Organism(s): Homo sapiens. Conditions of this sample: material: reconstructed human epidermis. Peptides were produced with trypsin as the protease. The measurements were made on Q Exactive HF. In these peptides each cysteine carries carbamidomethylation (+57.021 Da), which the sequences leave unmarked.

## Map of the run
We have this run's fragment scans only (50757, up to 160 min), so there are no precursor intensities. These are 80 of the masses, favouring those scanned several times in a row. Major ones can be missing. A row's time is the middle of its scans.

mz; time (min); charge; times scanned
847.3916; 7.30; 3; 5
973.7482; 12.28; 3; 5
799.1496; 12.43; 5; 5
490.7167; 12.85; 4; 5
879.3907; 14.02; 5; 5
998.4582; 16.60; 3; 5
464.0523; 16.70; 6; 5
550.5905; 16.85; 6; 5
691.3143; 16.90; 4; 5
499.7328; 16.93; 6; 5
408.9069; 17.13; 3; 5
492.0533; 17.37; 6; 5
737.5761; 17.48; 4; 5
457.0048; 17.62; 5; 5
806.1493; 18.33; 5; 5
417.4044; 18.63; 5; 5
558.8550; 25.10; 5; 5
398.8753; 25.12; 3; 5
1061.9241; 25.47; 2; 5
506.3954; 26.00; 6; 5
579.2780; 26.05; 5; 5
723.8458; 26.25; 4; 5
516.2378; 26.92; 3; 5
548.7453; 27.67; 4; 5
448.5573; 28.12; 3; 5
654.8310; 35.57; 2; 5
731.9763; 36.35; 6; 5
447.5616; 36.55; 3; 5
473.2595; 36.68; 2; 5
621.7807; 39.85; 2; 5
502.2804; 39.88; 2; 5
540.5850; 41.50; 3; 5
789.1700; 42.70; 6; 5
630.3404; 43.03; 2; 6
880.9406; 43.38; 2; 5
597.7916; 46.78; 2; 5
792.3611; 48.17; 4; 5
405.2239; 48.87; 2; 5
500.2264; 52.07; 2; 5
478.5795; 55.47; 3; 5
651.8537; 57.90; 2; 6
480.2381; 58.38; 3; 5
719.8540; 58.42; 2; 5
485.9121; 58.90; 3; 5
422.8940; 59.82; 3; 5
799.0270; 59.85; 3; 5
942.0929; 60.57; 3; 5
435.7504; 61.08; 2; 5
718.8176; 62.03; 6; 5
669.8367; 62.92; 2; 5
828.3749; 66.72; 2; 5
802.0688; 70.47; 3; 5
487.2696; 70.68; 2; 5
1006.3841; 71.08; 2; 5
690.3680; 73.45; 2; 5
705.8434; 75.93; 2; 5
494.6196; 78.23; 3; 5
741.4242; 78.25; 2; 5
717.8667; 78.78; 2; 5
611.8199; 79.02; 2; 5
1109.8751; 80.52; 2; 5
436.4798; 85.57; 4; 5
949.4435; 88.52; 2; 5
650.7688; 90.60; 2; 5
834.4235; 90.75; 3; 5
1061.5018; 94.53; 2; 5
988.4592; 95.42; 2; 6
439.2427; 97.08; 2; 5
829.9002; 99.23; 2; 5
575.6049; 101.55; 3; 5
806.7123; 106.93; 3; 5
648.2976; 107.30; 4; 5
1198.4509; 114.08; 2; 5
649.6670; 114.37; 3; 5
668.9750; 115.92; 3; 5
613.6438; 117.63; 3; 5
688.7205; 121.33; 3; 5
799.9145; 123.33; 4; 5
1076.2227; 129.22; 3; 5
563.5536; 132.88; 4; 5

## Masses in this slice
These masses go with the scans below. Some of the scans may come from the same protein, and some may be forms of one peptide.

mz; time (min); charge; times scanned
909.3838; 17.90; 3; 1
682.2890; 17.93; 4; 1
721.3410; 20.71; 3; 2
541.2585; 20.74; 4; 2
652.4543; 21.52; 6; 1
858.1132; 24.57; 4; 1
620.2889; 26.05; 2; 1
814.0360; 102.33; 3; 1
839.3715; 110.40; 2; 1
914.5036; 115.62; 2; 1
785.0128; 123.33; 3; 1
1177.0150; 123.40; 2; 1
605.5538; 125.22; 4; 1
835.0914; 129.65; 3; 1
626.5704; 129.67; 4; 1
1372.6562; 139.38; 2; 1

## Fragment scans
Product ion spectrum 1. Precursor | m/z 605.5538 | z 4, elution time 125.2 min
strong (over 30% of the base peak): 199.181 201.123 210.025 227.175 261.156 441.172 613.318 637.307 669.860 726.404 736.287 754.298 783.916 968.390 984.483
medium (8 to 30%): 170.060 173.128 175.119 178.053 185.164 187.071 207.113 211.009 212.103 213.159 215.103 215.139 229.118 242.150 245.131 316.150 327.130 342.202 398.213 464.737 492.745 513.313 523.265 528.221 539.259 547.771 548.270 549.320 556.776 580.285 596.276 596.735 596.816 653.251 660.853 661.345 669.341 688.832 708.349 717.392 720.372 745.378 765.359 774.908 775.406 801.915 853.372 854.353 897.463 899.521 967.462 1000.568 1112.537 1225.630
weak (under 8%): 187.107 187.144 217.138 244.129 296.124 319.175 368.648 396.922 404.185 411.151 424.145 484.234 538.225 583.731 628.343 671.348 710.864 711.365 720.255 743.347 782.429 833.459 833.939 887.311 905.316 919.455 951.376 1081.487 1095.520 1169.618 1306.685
Candidate: NPNDPDTVDIILQSLDRDHNK
Match probability: 0.80
Other possibilities: PNNDPDTVDIILQSLDRDHNK - 0.15
The peaks leave doubt about the order of one residue pair.
Ion assignments under the best match: 173.128 (int(TV-28)), 187.107 (int(VD-28)), 199.181 (int(II-28)), 201.123 (int(TV)), 212.103 (b(2)), 215.103 (int(VD)), 227.175 (int(II)), 229.118 (int(DI)), 242.150 (int(LQ)), 244.129 (y(2)-17), 261.156 (y(2)), 316.150 (int(DTV)), 327.130 (int(PND)), 342.202 (int(DII)), 398.213 (y(3)), 424.145 (b(4)-17), 441.172 (b(4)), 484.234 (y(8)-17^2), 492.745 (y(8)^2), 538.225 (b(5)), 547.771 (y(9)-18^2), 548.270 (y(9)-17^2), 556.776 (y(9)^2), 613.318 (y(10)^2), 653.251 (b(6)), 660.853 (y(11)-18^2), 661.345 (y(11)-17^2), 669.341 (y(5)), 669.860 (y(11)^2), 717.392 (y(12)-18^2), 726.404 (y(12)^2), 736.287 (b(7)-18), 754.298 (b(7)), 774.908 (y(13)-18^2), 775.406 (y(13)-17^2), 783.916 (y(13)^2), 833.459 (y(14)^2), 853.372 (b(8)), 897.463 (y(7)), 951.376 (b(9)-17), 967.462 (y(8)-17), 968.390 (b(9)), 984.483 (y(8)), 1081.487 (b(10)), 1095.520 (y(9)-17), 1112.537 (y(9)), 1225.630 (y(10))

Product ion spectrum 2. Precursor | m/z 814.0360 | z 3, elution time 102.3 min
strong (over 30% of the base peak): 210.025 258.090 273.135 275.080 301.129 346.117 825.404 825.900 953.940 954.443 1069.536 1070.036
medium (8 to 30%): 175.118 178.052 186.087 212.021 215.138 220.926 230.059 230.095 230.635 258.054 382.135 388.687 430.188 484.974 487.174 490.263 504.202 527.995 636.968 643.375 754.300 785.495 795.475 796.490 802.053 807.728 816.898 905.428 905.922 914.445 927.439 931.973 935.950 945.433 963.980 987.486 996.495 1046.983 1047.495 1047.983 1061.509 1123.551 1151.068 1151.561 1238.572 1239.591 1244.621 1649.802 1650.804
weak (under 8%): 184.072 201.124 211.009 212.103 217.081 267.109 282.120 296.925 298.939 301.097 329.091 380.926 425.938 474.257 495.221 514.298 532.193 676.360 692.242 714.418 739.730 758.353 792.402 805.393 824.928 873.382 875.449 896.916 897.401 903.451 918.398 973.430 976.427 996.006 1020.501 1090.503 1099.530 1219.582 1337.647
Candidate: CNAWPCPNTVDCFVSRPTEK picked at isotope +2
Match probability: 0.90
Ion assignments: 258.054 (b(2)-17), 275.080 (b(2)), 329.091 (b(3)-17), 346.117 (b(3)), 474.257 (y(4)), 504.202 (a(4)), 532.193 (b(4)), 816.898 (y(14)-17^2), 825.404 (y(14)^2), 825.900 (y(14)^2 M+1), 896.916 (y(15)-17^2), 905.428 (y(15)^2), 905.922 (y(15)^2 M+1), 945.433 (y(16)-17^2), 953.940 (y(16)^2), 954.443 (y(16)^2 M+1), 1046.983 (y(17)^2), 1123.551 (y(9)), 1238.572 (y(10)), 1337.647 (y(11)), 1649.802 (y(14)), 1650.804 (y(14) M+1)

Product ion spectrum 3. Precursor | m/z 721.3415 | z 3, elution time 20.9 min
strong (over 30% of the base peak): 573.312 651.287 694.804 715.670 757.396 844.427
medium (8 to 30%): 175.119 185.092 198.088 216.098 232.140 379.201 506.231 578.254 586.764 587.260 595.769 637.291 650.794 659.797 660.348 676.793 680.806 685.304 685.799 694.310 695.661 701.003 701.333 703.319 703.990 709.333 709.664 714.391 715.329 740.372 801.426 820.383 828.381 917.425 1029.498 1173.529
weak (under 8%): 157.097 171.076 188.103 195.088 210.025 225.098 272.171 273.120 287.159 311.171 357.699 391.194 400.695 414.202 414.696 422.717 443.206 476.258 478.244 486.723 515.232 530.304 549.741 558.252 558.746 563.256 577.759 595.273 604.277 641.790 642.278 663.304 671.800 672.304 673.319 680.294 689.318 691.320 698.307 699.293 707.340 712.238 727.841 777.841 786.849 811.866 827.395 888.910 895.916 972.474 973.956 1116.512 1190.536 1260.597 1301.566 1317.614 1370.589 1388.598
Candidate: QSLGHGQHGSGSGQSPSPSR(cit)GR
Match probability: 0.90
Ion assignments: 157.097 (int(SP-28)), 175.119 (y(1)), 185.092 (int(SP)), 188.103 (a(2)), 195.088 (int(GH)), 198.088 (b(2)-18), 216.098 (b(2)), 232.140 (y(2)), 273.120 (int(SGQ)), 287.159 (y(5)^2), 311.171 (b(3)-18), 379.201 (y(7)^2), 414.202 (b(8)-18^2), 422.717 (y(8)^2), 443.206 (b(9)-17^2), 476.258 (y(4)), 486.723 (b(10)-17^2), 506.231 (b(5)-17), 515.232 (b(11)-17^2), 558.252 (b(12)-18^2), 558.746 (b(12)-17^2), 563.256 (b(6)-17), 573.312 (y(5)), 586.764 (b(13)-18^2), 587.260 (b(13)-17^2), 595.769 (b(13)^2), 650.794 (b(14)-18^2), 651.287 (b(14)-17^2), 659.797 (b(14)^2), 660.348 (y(6)), 691.320 (b(7)-17), 694.310 (b(15)-18^2), 694.804 (b(15)-17^2), 703.319 (b(15)^2), 715.670 (parent-17^3), 727.841 (y(15)^2), 740.372 (y(7)-17), 757.396 (y(7)), 786.849 (b(17)-17^2), 811.866 (y(17)-17^2), 820.383 (y(17)^2), 827.395 (b(8)-18), 828.381 (b(8)-17), 844.427 (y(8)), 888.910 (y(18)^2), 917.425 (y(19)^2), 973.956 (y(20)^2), 1029.498 (y(10)), 1190.536 (b(13)), 1260.597 (y(13)), 1301.566 (b(14)-17), 1317.614 (y(14)), 1388.598 (b(15)-17)

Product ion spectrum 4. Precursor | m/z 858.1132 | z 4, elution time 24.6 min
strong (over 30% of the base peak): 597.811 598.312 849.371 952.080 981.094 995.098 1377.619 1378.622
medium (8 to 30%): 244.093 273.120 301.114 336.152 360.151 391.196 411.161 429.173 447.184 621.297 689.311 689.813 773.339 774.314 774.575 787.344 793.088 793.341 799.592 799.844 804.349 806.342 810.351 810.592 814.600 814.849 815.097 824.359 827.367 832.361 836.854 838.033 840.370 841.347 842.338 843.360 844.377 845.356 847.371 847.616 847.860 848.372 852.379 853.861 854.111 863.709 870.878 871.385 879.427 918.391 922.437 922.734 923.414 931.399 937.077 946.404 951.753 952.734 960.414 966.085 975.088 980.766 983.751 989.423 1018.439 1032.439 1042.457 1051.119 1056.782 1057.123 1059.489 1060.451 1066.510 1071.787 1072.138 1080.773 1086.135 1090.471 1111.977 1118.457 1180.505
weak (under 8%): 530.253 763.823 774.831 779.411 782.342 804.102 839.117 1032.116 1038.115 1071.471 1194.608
Candidate: SSSGQSSGYTQHGSGSGHSSSYEQHGSR(cit)SGQSSR
Match probability: 0.40
Ion assignments: 244.093 (b(3)-18), 273.120 (int(SGQ)), 301.114 (b(4)-18), 360.151 (int(SSGQ)), 429.173 (b(5)-18), 447.184 (b(5)), 530.253 (y(10)^2), 621.297 (y(6)), 774.831 (y(14)-18^2), 787.344 (y(23)^3), 814.600 (y(32)^4), 814.849 (y(32)^4 M+1), 815.097 (y(32)^4 M+2), 827.367 (y(15)^2), 841.347 (b(9)), 845.356 (b(18)^2), 848.372 (y(8)-17), 853.861 (parent-17^4), 854.111 (parent-17^4 M+1), 863.709 (y(25)^3), 870.878 (y(16)^2), 871.385 (y(16)^2 M+1), 922.437 (y(9)), 937.077 (y(27)^3), 966.085 (y(28)^3), 995.098 (y(29)^3), 1042.457 (y(10)-17), 1056.782 (b(32)^3), 1057.123 (b(32)^3 M+1), 1059.489 (y(10)), 1111.977 (y(22)^2), 1180.505 (y(23)^2)

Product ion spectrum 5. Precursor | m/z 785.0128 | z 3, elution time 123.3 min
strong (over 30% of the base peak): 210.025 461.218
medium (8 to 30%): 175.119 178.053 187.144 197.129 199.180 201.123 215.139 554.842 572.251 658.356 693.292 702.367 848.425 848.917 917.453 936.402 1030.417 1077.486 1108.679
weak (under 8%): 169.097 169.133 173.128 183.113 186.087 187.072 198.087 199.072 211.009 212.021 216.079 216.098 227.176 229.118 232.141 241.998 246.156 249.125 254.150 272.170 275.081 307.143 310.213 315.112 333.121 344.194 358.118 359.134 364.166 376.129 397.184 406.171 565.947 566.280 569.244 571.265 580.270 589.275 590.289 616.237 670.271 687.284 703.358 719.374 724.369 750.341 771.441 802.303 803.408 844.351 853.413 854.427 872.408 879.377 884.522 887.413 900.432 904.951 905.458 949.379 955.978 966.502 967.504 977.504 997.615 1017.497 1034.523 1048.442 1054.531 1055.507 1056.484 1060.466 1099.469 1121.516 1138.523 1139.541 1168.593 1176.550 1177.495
Candidate: EVWGDEQADFVCNTLQPGCK
Match probability: 0.99
Ion assignments: 201.123 (a(2)), 229.118 (b(2)), 307.143 (y(2)), 315.112 (int(PGC)), 358.118 (int(CNT-18)), 359.134 (int(WGD)), 364.166 (y(3)), 376.129 (int(CNT)), 397.184 (b(3)-18), 461.218 (y(4)), 569.244 (b(5)-18), 572.251 (y(5)-17), 580.270 (y(10)-17^2), 589.275 (y(5)), 702.367 (y(6)), 803.408 (y(7)), 844.351 (b(7)), 900.432 (y(8)-17), 917.453 (y(8)), 1030.417 (b(9)), 1060.466 (y(9)-17), 1077.486 (y(9)), 1176.550 (y(10)), 1177.495 (b(10))

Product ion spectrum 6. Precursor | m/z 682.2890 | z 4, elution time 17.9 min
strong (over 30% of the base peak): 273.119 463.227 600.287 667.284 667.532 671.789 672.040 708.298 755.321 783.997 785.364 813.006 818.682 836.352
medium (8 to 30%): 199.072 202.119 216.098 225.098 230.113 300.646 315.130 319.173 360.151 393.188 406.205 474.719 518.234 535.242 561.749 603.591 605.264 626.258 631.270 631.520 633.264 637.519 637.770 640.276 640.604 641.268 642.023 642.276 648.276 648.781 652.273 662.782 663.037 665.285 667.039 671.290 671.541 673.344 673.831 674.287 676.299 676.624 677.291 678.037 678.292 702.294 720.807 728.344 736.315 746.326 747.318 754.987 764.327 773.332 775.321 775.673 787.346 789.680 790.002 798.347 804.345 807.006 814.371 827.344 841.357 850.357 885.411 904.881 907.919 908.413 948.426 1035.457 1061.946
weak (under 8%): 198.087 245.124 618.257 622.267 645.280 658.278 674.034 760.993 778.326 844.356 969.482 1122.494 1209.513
Candidate: SGQSSR(cit)GEQHGSSSGSSSSYGQHGSGSR
Match probability: 0.90
Ion assignments: 198.087 (int(QS-18)), 216.098 (int(QS)), 245.124 (a(3)), 273.119 (b(3)), 300.646 (y(6)^2), 315.130 (int(GEQ)), 319.173 (y(3)), 360.151 (b(4)), 393.188 (y(8)^2), 406.205 (y(4)), 463.227 (y(5)), 474.719 (y(9)^2), 518.234 (y(10)^2), 561.749 (y(11)^2), 600.287 (y(6)), 603.591 (y(19)^3), 605.264 (y(12)^2), 640.276 (y(13)-17^2), 648.781 (y(13)^2), 677.291 (y(14)^2), 678.037 (parent-17^4), 678.292 (parent-17^4 M+1), 708.298 (y(22)^3), 720.807 (y(15)^2), 728.344 (y(7)), 755.321 (b(23)^3), 764.327 (y(16)^2), 785.364 (y(8)), 789.680 (y(24)^3), 818.682 (y(25)^3), 827.344 (y(18)-18^2), 836.352 (y(18)^2), 904.881 (y(19)^2), 948.426 (y(9)), 1035.457 (y(10)), 1061.946 (y(22)^2), 1122.494 (y(11)), 1209.513 (y(12))

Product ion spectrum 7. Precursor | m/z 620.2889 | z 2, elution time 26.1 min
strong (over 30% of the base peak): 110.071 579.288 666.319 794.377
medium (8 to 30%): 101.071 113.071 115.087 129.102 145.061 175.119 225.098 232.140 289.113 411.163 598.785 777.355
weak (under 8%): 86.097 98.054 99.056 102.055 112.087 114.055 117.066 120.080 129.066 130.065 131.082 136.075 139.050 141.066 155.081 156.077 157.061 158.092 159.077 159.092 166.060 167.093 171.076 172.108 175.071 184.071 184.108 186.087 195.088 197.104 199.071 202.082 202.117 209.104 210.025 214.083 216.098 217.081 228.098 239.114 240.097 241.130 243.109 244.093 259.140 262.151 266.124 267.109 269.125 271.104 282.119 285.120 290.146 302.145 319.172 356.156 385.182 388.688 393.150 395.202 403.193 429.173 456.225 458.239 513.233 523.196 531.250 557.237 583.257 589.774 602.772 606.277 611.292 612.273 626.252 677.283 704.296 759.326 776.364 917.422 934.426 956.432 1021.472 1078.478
Candidate: GSGSR(cit)QSPSYGR
Match probability: 0.90
Ion assignments: 101.071 (imm. Q), 112.087 (imm. R-17), 117.066 (a(2)), 136.075 (imm. Y), 145.061 (b(2)), 158.092 (y(1)-17), 175.119 (y(1)), 184.071 (b(3)-18), 202.082 (b(3)), 232.140 (y(2)), 271.104 (b(4)-18), 289.113 (b(4)), 302.145 (int(GSR(cit))), 388.688 (y(7)-18^2), 395.202 (y(3)), 429.173 (b(5)-17), 579.288 (y(5)), 666.319 (y(6)), 776.364 (y(7)-18), 777.355 (y(7)-17), 794.377 (y(7)), 1021.472 (y(9)-17)

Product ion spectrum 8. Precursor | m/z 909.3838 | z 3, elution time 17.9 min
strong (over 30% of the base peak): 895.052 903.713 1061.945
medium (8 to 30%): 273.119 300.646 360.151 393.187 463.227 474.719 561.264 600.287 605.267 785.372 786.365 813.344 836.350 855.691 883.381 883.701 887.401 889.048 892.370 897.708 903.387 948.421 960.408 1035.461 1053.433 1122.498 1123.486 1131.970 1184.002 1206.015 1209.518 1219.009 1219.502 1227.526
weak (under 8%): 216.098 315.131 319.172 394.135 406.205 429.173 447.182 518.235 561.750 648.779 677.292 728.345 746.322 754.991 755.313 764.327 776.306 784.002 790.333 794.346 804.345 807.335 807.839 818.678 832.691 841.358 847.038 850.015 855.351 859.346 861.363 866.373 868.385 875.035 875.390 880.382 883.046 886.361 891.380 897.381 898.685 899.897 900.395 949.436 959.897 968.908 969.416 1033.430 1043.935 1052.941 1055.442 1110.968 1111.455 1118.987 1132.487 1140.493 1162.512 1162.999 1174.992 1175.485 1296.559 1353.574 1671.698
The same neutral mass as scan 6, in a different charge state and at about the same time. Shared peaks include that scan's y(12), y(12)^2, y(13)^2, y(14)^2, y(16)^2, y(18)^2, y(22)^2 and y(25)^3.
Candidate: SGQSSR(cit)GEQHGSSSGSSSSYGQHGSGSR
Match probability: 0.90
Ion assignments: 216.098 (int(QS)), 273.119 (b(3)), 300.646 (y(6)^2), 315.131 (int(GEQ)), 319.172 (y(3)), 360.151 (b(4)), 393.187 (y(8)^2), 406.205 (y(4)), 429.173 (b(5)-18), 447.182 (b(5)), 463.227 (y(5)), 474.719 (y(9)^2), 518.235 (y(10)^2), 561.750 (y(11)^2), 600.287 (y(6)), 605.267 (y(12)^2), 648.779 (y(13)^2), 677.292 (y(14)^2), 728.345 (y(7)), 755.313 (y(16)-18^2), 764.327 (y(16)^2), 785.372 (y(8)), 790.333 (b(8)), 807.839 (y(17)^2), 818.678 (y(25)^3), 836.350 (y(18)^2), 861.363 (y(26)^3), 903.387 (parent-18^3), 903.713 (parent-17^3), 948.421 (y(9)), 959.897 (y(20)-18^2), 960.408 (y(20)-17^2), 968.908 (y(20)^2), 969.416 (y(20)^2 M+1), 1033.430 (y(21)^2), 1035.461 (y(10)), 1052.941 (y(22)-18^2), 1053.433 (y(22)-17^2), 1055.442 (b(10)), 1061.945 (y(22)^2), 1122.498 (y(11)), 1131.970 (y(23)-17^2), 1140.493 (y(23)^2), 1174.992 (y(24)-18^2), 1175.485 (y(24)-17^2), 1184.002 (y(24)^2), 1209.518 (y(12)), 1219.009 (y(25)-17^2), 1219.502 (y(25)-17^2 M+1), 1227.526 (y(25)^2), 1296.559 (y(13)), 1353.574 (y(14)), 1671.698 (y(18))

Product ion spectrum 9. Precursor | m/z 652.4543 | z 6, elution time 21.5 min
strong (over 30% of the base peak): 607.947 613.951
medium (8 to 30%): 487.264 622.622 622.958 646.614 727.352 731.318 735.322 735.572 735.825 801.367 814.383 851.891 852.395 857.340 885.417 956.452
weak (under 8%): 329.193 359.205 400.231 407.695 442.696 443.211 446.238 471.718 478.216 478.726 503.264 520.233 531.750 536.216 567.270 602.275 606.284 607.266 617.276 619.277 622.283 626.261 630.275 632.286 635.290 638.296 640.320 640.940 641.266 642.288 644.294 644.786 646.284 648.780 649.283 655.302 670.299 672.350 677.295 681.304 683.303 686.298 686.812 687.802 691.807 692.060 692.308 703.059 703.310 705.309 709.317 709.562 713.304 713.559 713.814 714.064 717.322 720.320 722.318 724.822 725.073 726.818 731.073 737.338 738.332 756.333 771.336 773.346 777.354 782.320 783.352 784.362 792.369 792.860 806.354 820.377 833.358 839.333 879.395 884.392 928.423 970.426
Candidate: SEQHGSSSGLSSSYGQHGSGSHQSSGHGRQGSGSGHSPSR picked at isotope +3
Match probability: 0.50
Ion assignments: 359.205 (y(3)), 446.238 (y(4)), 520.233 (b(11)-18^2), 607.266 (b(13)-18^2), 626.261 (b(6)), 640.320 (y(6)), 727.352 (y(7)), 839.333 (b(9)-18), 857.340 (b(9)), 928.423 (y(10)), 970.426 (b(10))

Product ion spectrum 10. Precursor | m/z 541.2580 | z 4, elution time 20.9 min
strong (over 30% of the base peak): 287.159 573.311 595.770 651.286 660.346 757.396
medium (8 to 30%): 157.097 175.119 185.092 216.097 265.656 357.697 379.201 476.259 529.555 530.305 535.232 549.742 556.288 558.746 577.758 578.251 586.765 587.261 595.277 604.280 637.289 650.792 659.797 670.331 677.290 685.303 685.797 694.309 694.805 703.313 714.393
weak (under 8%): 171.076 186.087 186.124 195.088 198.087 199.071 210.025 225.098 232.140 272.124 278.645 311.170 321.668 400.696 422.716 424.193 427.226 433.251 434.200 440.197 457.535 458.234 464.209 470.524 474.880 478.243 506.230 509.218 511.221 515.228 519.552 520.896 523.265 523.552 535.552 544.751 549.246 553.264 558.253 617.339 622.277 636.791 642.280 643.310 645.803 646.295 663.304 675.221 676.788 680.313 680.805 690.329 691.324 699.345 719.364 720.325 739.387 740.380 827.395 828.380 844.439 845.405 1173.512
Same neutral mass as scan 3, at another charge and at about the same time. The peaks in common include scan 3's y(2), y(4), y(5), y(5)^2, y(6), y(7), y(7)^2 and y(8)^2.
Candidate: QSLGHGQHGSGSGQSPSPSR(cit)GR
Match probability: 0.90
Ion assignments: 157.097 (int(SP-28)), 175.119 (y(1)), 185.092 (int(SP)), 186.087 (int(GQ)), 195.088 (int(GH)), 198.087 (b(2)-18), 199.071 (b(2)-17), 216.097 (b(2)), 232.140 (y(2)), 272.124 (int(SPS)), 278.645 (y(5)-17^2), 287.159 (y(5)^2), 311.170 (b(3)-18), 321.668 (y(6)-18^2), 379.201 (y(7)^2), 422.716 (y(8)^2), 440.197 (b(14)^3), 476.259 (y(4)), 506.230 (b(5)-17), 515.228 (b(11)-17^2), 523.265 (b(5)), 556.288 (y(5)-17), 558.253 (b(12)-18^2), 558.746 (b(12)-17^2), 573.311 (y(5)), 586.765 (b(13)-18^2), 587.261 (b(13)-17^2), 595.770 (b(13)^2), 643.310 (y(6)-17), 650.792 (b(14)-18^2), 651.286 (b(14)-17^2), 659.797 (b(14)^2), 660.346 (y(6)), 663.304 (b(21)^3), 690.329 (b(7)-18), 691.324 (b(7)-17), 694.309 (b(15)-18^2), 694.805 (b(15)-17^2), 703.313 (b(15)^2), 739.387 (y(7)-18), 757.396 (y(7)), 827.395 (b(8)-18), 828.380 (b(8)-17), 845.405 (b(8)), 1173.512 (b(13)-17)

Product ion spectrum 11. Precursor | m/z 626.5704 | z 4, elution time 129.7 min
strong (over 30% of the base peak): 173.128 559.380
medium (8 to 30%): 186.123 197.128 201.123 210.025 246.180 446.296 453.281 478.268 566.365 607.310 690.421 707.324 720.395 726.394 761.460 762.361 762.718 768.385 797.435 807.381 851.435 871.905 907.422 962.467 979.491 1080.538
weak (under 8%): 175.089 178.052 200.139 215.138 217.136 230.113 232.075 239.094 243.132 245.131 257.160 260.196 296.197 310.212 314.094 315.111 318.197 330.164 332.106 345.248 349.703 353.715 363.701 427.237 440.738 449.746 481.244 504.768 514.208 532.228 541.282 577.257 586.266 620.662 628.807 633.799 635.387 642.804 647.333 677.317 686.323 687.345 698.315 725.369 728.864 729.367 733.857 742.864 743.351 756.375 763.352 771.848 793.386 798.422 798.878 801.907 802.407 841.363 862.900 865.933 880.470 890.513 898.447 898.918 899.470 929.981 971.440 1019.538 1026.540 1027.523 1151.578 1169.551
Candidate: SIEDSIKSETHGSLEEAMLTVVK
Match probability: 0.99
Ion assignments: 173.128 (y(3)^2), 201.123 (b(2)), 215.138 (y(4)-17^2), 217.136 (int(ML-28)), 243.132 (int(IE)), 245.131 (int(ML)), 246.180 (y(2)), 330.164 (b(3)), 332.106 (int(EDS)), 345.248 (y(3)), 446.296 (y(4)), 514.208 (b(5)-18), 532.228 (b(5)), 559.380 (y(5)), 633.799 (b(12)-18^2), 642.804 (b(12)^2), 677.317 (b(13)-18^2), 686.323 (b(13)^2), 690.421 (y(6)), 725.369 (y(20)^3), 733.857 (b(14)-18^2), 742.864 (b(14)^2), 756.375 (b(7)-17), 761.460 (y(7)), 768.385 (y(21)^3), 798.878 (b(15)-17^2), 807.381 (b(15)^2), 862.900 (b(16)-18^2), 865.933 (y(16)^2), 871.905 (b(16)^2), 898.918 (b(17)-17^2), 907.422 (b(17)^2), 929.981 (y(17)^2), 1019.538 (y(9))
Likely also present: AGKPVICATQMLESMIK/3 at m/z 626.33, with 257.160 (b(3)), 260.196 (y(2)), 453.281 (b(5)), 478.268 (y(4)), 566.365 (b(6)), 607.310 (y(5)), 720.395 (y(6)), 726.394 (b(7)), 797.435 (b(8)), 851.435 (y(7)), 979.491 (y(8)), 1026.540 (b(10)), 1080.538 (y(9)), 1151.578 (y(10))

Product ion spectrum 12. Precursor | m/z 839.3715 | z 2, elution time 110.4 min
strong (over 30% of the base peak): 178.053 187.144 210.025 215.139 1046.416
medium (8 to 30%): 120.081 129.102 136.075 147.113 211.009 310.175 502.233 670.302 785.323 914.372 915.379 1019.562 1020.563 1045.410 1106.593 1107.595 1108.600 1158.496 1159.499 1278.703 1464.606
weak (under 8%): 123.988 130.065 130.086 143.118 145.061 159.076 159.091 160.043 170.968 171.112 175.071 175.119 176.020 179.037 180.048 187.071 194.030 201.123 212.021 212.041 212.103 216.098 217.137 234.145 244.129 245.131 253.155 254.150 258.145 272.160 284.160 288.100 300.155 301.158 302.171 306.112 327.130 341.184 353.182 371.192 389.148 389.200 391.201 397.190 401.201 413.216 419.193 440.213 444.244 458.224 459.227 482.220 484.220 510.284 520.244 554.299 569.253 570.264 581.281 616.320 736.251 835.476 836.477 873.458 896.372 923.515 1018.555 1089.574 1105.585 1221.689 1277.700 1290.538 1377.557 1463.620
Candidate: TLSSMIMEDTSGDYK
Match probability: 0.99
Ion assignments: 129.102 (y(1)-18), 130.086 (y(1)-17), 136.075 (imm. Y), 147.113 (y(1)), 187.144 (a(2)), 215.139 (b(2)), 284.160 (b(3)-18), 288.100 (int(SSM-18)), 302.171 (b(3)), 306.112 (int(SSM)), 310.175 (y(2)), 371.192 (b(4)-18), 389.200 (b(4)), 419.193 (int(LSSM)), 482.220 (y(4)), 502.233 (b(5)-18), 520.244 (b(5)), 569.253 (y(5)), 670.302 (y(6)), 785.323 (y(7)), 914.372 (y(8)), 1045.410 (y(9)), 1158.496 (y(10))
Likely also present: ADLTGISPSPNLYLSK/2 at m/z 838.45, with 187.071 (b(2)), 234.145 (y(2)), 300.155 (b(3)), 401.201 (b(4)), 458.224 (b(5)), 1018.555 (y(9)), 1105.585 (y(10))

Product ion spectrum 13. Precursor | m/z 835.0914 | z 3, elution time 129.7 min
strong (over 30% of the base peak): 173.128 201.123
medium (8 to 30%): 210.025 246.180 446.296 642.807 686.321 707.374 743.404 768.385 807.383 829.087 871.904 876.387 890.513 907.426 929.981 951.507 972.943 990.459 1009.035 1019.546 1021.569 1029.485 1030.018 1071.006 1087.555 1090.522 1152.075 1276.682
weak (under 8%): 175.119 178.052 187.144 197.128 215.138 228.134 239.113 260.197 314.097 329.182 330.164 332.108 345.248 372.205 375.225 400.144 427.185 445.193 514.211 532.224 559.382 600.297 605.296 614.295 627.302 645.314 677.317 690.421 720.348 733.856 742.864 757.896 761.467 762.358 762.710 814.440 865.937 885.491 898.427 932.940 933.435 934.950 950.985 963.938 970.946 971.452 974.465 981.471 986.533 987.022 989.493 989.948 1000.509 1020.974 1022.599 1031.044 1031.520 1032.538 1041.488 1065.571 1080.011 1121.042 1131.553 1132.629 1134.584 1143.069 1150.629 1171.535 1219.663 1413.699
The same neutral mass as scan 11, in a different charge state and at about the same time. Shared peaks include scan 11's y(4), y(5), y(6), y(7), y(9), y(16)^2, y(17)^2 and y(21)^3.
Candidate: SIEDSIKSETHGSLEEAMLTVVK
Match probability: 0.99
Ion assignments: 173.128 (y(3)^2), 201.123 (b(2)), 215.138 (y(4)-17^2), 239.113 (int(TH)), 246.180 (y(2)), 314.097 (int(EDS-18)), 330.164 (b(3)), 332.108 (int(EDS)), 345.248 (y(3)), 427.185 (b(4)-18), 445.193 (b(4)), 446.296 (y(4)), 514.211 (b(5)-18), 532.224 (b(5)), 559.382 (y(5)), 605.296 (b(11)-18^2), 614.295 (b(11)^2), 627.302 (b(6)-18), 642.807 (b(12)^2), 645.314 (b(6)), 677.317 (b(13)-18^2), 686.321 (b(13)^2), 690.421 (y(6)), 707.374 (y(13)^2), 733.856 (b(14)-18^2), 742.864 (b(14)^2), 757.896 (y(14)^2), 761.467 (y(7)), 768.385 (y(21)^3), 807.383 (b(15)^2), 829.087 (parent-18^3), 865.937 (y(16)^2), 871.904 (b(16)^2), 898.427 (b(17)-18^2), 907.426 (b(17)^2), 929.981 (y(17)^2), 963.938 (b(18)-18^2), 972.943 (b(18)^2), 986.533 (y(18)^2), 1019.546 (y(9)), 1020.974 (b(19)-17^2), 1029.485 (b(19)^2), 1071.006 (b(20)-18^2), 1080.011 (b(20)^2), 1087.555 (y(20)^2), 1090.522 (b(10)), 1121.042 (b(21)-17^2), 1132.629 (y(10)), 1143.069 (y(21)-18^2), 1152.075 (y(21)^2), 1219.663 (y(11)), 1276.682 (y(12))

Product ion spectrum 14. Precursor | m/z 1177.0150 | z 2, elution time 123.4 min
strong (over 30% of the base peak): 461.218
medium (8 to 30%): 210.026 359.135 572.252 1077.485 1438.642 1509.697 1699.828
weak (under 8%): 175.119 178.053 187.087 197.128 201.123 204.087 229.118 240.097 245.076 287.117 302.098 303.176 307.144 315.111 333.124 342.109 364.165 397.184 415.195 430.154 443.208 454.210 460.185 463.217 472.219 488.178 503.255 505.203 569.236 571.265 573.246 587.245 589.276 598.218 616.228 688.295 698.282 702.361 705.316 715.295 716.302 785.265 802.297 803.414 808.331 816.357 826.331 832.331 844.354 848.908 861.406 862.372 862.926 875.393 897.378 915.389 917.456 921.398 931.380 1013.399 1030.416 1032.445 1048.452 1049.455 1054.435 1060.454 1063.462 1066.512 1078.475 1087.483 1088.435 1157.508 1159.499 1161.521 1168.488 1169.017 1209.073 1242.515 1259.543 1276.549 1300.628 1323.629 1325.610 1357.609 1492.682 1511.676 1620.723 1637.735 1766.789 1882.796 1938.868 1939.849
Same neutral mass as scan 5, at another charge and at about the same time. Shared peaks include scan 5's y(2), y(3), y(4), y(5), y(6), y(7), y(8) and y(9).
Candidate: EVWGDEQADFVCNTLQPGCK
Match probability: 0.99
Ion assignments: 201.123 (a(2)), 229.118 (b(2)), 245.076 (int(DE)), 302.098 (int(GDE)), 307.144 (y(2)), 315.111 (int(PGC)), 359.135 (int(WGD)), 364.165 (y(3)), 397.184 (b(3)-18), 415.195 (b(3)), 430.154 (int(GDEQ)), 443.208 (y(4)-18), 454.210 (b(4)-18), 461.218 (y(4)), 472.219 (b(4)), 488.178 (int(WGDE)), 569.236 (b(5)-18), 572.252 (y(5)-17), 587.245 (b(5)), 589.276 (y(5)), 688.295 (a(6)), 698.282 (b(6)-18), 702.361 (y(6)), 716.302 (b(6)), 803.414 (y(7)), 816.357 (a(7)), 826.331 (b(7)-18), 844.354 (b(7)), 875.393 (y(15)-17^2), 897.378 (b(8)-18), 915.389 (b(8)), 917.456 (y(8)), 1013.399 (b(9)-17), 1030.416 (b(9)), 1054.435 (y(18)-17^2), 1060.454 (y(9)-17), 1077.485 (y(9)), 1168.488 (parent-17^2), 1259.543 (b(11)-17), 1276.549 (b(11)), 1323.629 (y(11)), 1438.642 (y(12)), 1492.682 (y(13)-17), 1509.697 (y(13)), 1620.723 (y(14)-17), 1637.735 (y(14)), 1766.789 (y(15)), 1938.868 (y(17))

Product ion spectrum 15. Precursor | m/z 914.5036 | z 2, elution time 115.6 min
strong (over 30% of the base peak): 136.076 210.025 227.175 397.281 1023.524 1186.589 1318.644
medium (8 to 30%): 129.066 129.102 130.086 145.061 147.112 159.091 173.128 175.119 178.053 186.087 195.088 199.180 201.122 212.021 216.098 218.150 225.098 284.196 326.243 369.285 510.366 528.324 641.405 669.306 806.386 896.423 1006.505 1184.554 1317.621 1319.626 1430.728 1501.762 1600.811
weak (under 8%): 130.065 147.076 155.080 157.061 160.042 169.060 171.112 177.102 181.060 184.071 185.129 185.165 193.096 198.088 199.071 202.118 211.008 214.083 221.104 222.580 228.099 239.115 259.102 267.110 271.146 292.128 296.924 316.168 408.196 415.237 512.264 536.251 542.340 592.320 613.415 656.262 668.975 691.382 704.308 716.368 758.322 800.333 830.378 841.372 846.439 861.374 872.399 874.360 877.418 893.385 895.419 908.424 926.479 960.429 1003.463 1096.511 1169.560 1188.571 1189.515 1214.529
Candidate: LIVALMYPPYRYEAK picked at isotope +1
Match probability: 0.99
Ion assignments: 129.102 (y(1)-18), 130.086 (y(1)-17), 136.076 (imm. Y), 147.112 (y(1)), 171.112 (int(VA)), 185.129 (int(AL)), 199.180 (a(2)), 201.122 (y(2)-17), 218.150 (y(2)), 227.175 (b(2)), 284.196 (int(IVA)), 316.168 (int(ALM)), 326.243 (b(3)), 369.285 (a(4)), 397.281 (b(4)), 408.196 (int(LMY)), 415.237 (int(VALM)), 510.366 (b(5)), 512.264 (y(8)^2), 641.405 (b(6)), 806.386 (int(PPYRYE)), 926.479 (y(7)), 1006.505 (y(8)-17), 1023.524 (y(8)), 1169.560 (y(9)-17), 1186.589 (y(9)), 1317.621 (y(10)), 1430.728 (y(11)), 1501.762 (y(12)), 1600.811 (y(13))

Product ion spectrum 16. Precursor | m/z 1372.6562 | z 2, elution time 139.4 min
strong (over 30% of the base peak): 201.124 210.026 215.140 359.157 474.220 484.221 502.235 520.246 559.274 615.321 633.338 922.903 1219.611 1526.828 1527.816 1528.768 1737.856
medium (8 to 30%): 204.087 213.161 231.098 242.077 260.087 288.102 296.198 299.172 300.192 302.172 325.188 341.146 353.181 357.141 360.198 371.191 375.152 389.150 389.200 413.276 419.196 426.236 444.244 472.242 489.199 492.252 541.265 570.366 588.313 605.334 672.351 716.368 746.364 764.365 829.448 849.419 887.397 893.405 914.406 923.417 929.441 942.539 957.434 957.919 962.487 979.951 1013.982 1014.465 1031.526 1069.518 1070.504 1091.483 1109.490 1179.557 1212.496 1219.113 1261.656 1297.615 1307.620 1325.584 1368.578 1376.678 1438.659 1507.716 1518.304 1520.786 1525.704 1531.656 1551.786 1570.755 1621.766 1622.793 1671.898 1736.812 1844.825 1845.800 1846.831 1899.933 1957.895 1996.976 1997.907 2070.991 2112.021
Compared with scan 12, the neutral mass is about 1066.57 Da heavier. Shared peaks include that scan's b(2), b(3), b(4) and b(5). Moved by the same mass: scan 12's y(9) to 2112.021 (y(20) here).
Candidate: TLSSMIMEDTSGDYKNALLSLVGSDP
Match probability: 0.99
Ion assignments: 215.140 (b(2)), 231.098 (y(2)), 242.077 (int(SGD-18)), 260.087 (int(SGD)), 299.172 (int(NAL)), 300.192 (int(SLV)), 302.172 (b(3)), 357.141 (y(4)-18), 359.157 (int(VGSD)), 371.191 (b(4)-18), 375.152 (y(4)), 389.200 (b(4)), 413.276 (int(LSLV)), 419.196 (int(LSSM)), 474.220 (y(5)), 492.252 (a(5)), 502.235 (b(5)-18), 520.246 (b(5)), 605.334 (a(6)), 615.321 (b(6)-18), 633.338 (b(6)), 746.364 (b(7)-18), 764.365 (b(7)), 887.397 (b(16)^2), 893.405 (b(8)), 914.406 (b(17)-17^2), 922.903 (b(17)^2), 1070.504 (b(20)-18^2), 1091.483 (b(10)-18), 1109.490 (b(10)), 1368.578 (b(13)), 1531.656 (b(14)), 1844.825 (b(17)), 1957.895 (b(18)), 2070.991 (b(19)), 2112.021 (y(20))

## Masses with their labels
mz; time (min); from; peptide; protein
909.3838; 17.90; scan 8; SGQSSR(cit)GEQHGSSSGSSSSYGQHGSGSR; HRNR
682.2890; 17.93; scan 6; SGQSSR(cit)GEQHGSSSGSSSSYGQHGSGSR; HRNR
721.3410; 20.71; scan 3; QSLGHGQHGSGSGQSPSPSR(cit)GR; HRNR
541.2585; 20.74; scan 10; QSLGHGQHGSGSGQSPSPSR(cit)GR; HRNR
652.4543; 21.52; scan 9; SEQHGSSSGLSSSYGQHGSGSHQSSGHGRQGSGSGHSPSR picked at isotope +3 (only a guess); HRNR, if the peptide is right
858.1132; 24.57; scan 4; SSSGQSSGYTQHGSGSGHSSSYEQHGSR(cit)SGQSSR (only a guess); HRNR, if the peptide is right
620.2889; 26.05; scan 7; GSGSR(cit)QSPSYGR; HRNR
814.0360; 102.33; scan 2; CNAWPCPNTVDCFVSRPTEK picked at isotope +2; GJB2
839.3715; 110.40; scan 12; TLSSMIMEDTSGDYK; ANXA8 (or a close relative)
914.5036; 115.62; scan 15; LIVALMYPPYRYEAK picked at isotope +1; ANXA8 (or a close relative)
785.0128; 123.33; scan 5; EVWGDEQADFVCNTLQPGCK; GJB2
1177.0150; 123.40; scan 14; EVWGDEQADFVCNTLQPGCK; GJB2
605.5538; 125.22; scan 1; NPNDPDTVDIILQSLDRDHNK (uncertain); HRNR, if the peptide is right
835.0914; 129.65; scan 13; SIEDSIKSETHGSLEEAMLTVVK; ANXA8 (or a close relative)
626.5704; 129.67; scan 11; SIEDSIKSETHGSLEEAMLTVVK; ANXA8 (or a close relative)
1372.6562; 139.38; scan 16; TLSSMIMEDTSGDYKNALLSLVGSDP; ANXA8 (or a close relative)

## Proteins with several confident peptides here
- Scans 2, 5 and 14: 2 peptides of Gap junction beta-2 protein (GJB2, P29033). These scans cover residues 42-61 and 169-188 of its 226 residues.
- Scans 3, 6, 7, 8 and 10: 3 peptides of Hornerin (HRNR, Q86YZ3). These scans cover residues 992-1013, 1132-1143 and 1904-1931 of its 2850 residues. Scans 1, 4 and 9 may belong here too.
- Scans 11, 12, 13, 15 and 16: 4 peptides of Annexin A8 (ANXA8, P13928). These scans cover residues 86-100, 227-249 and 302-327 of its 327 residues. Each could also come from a close relative.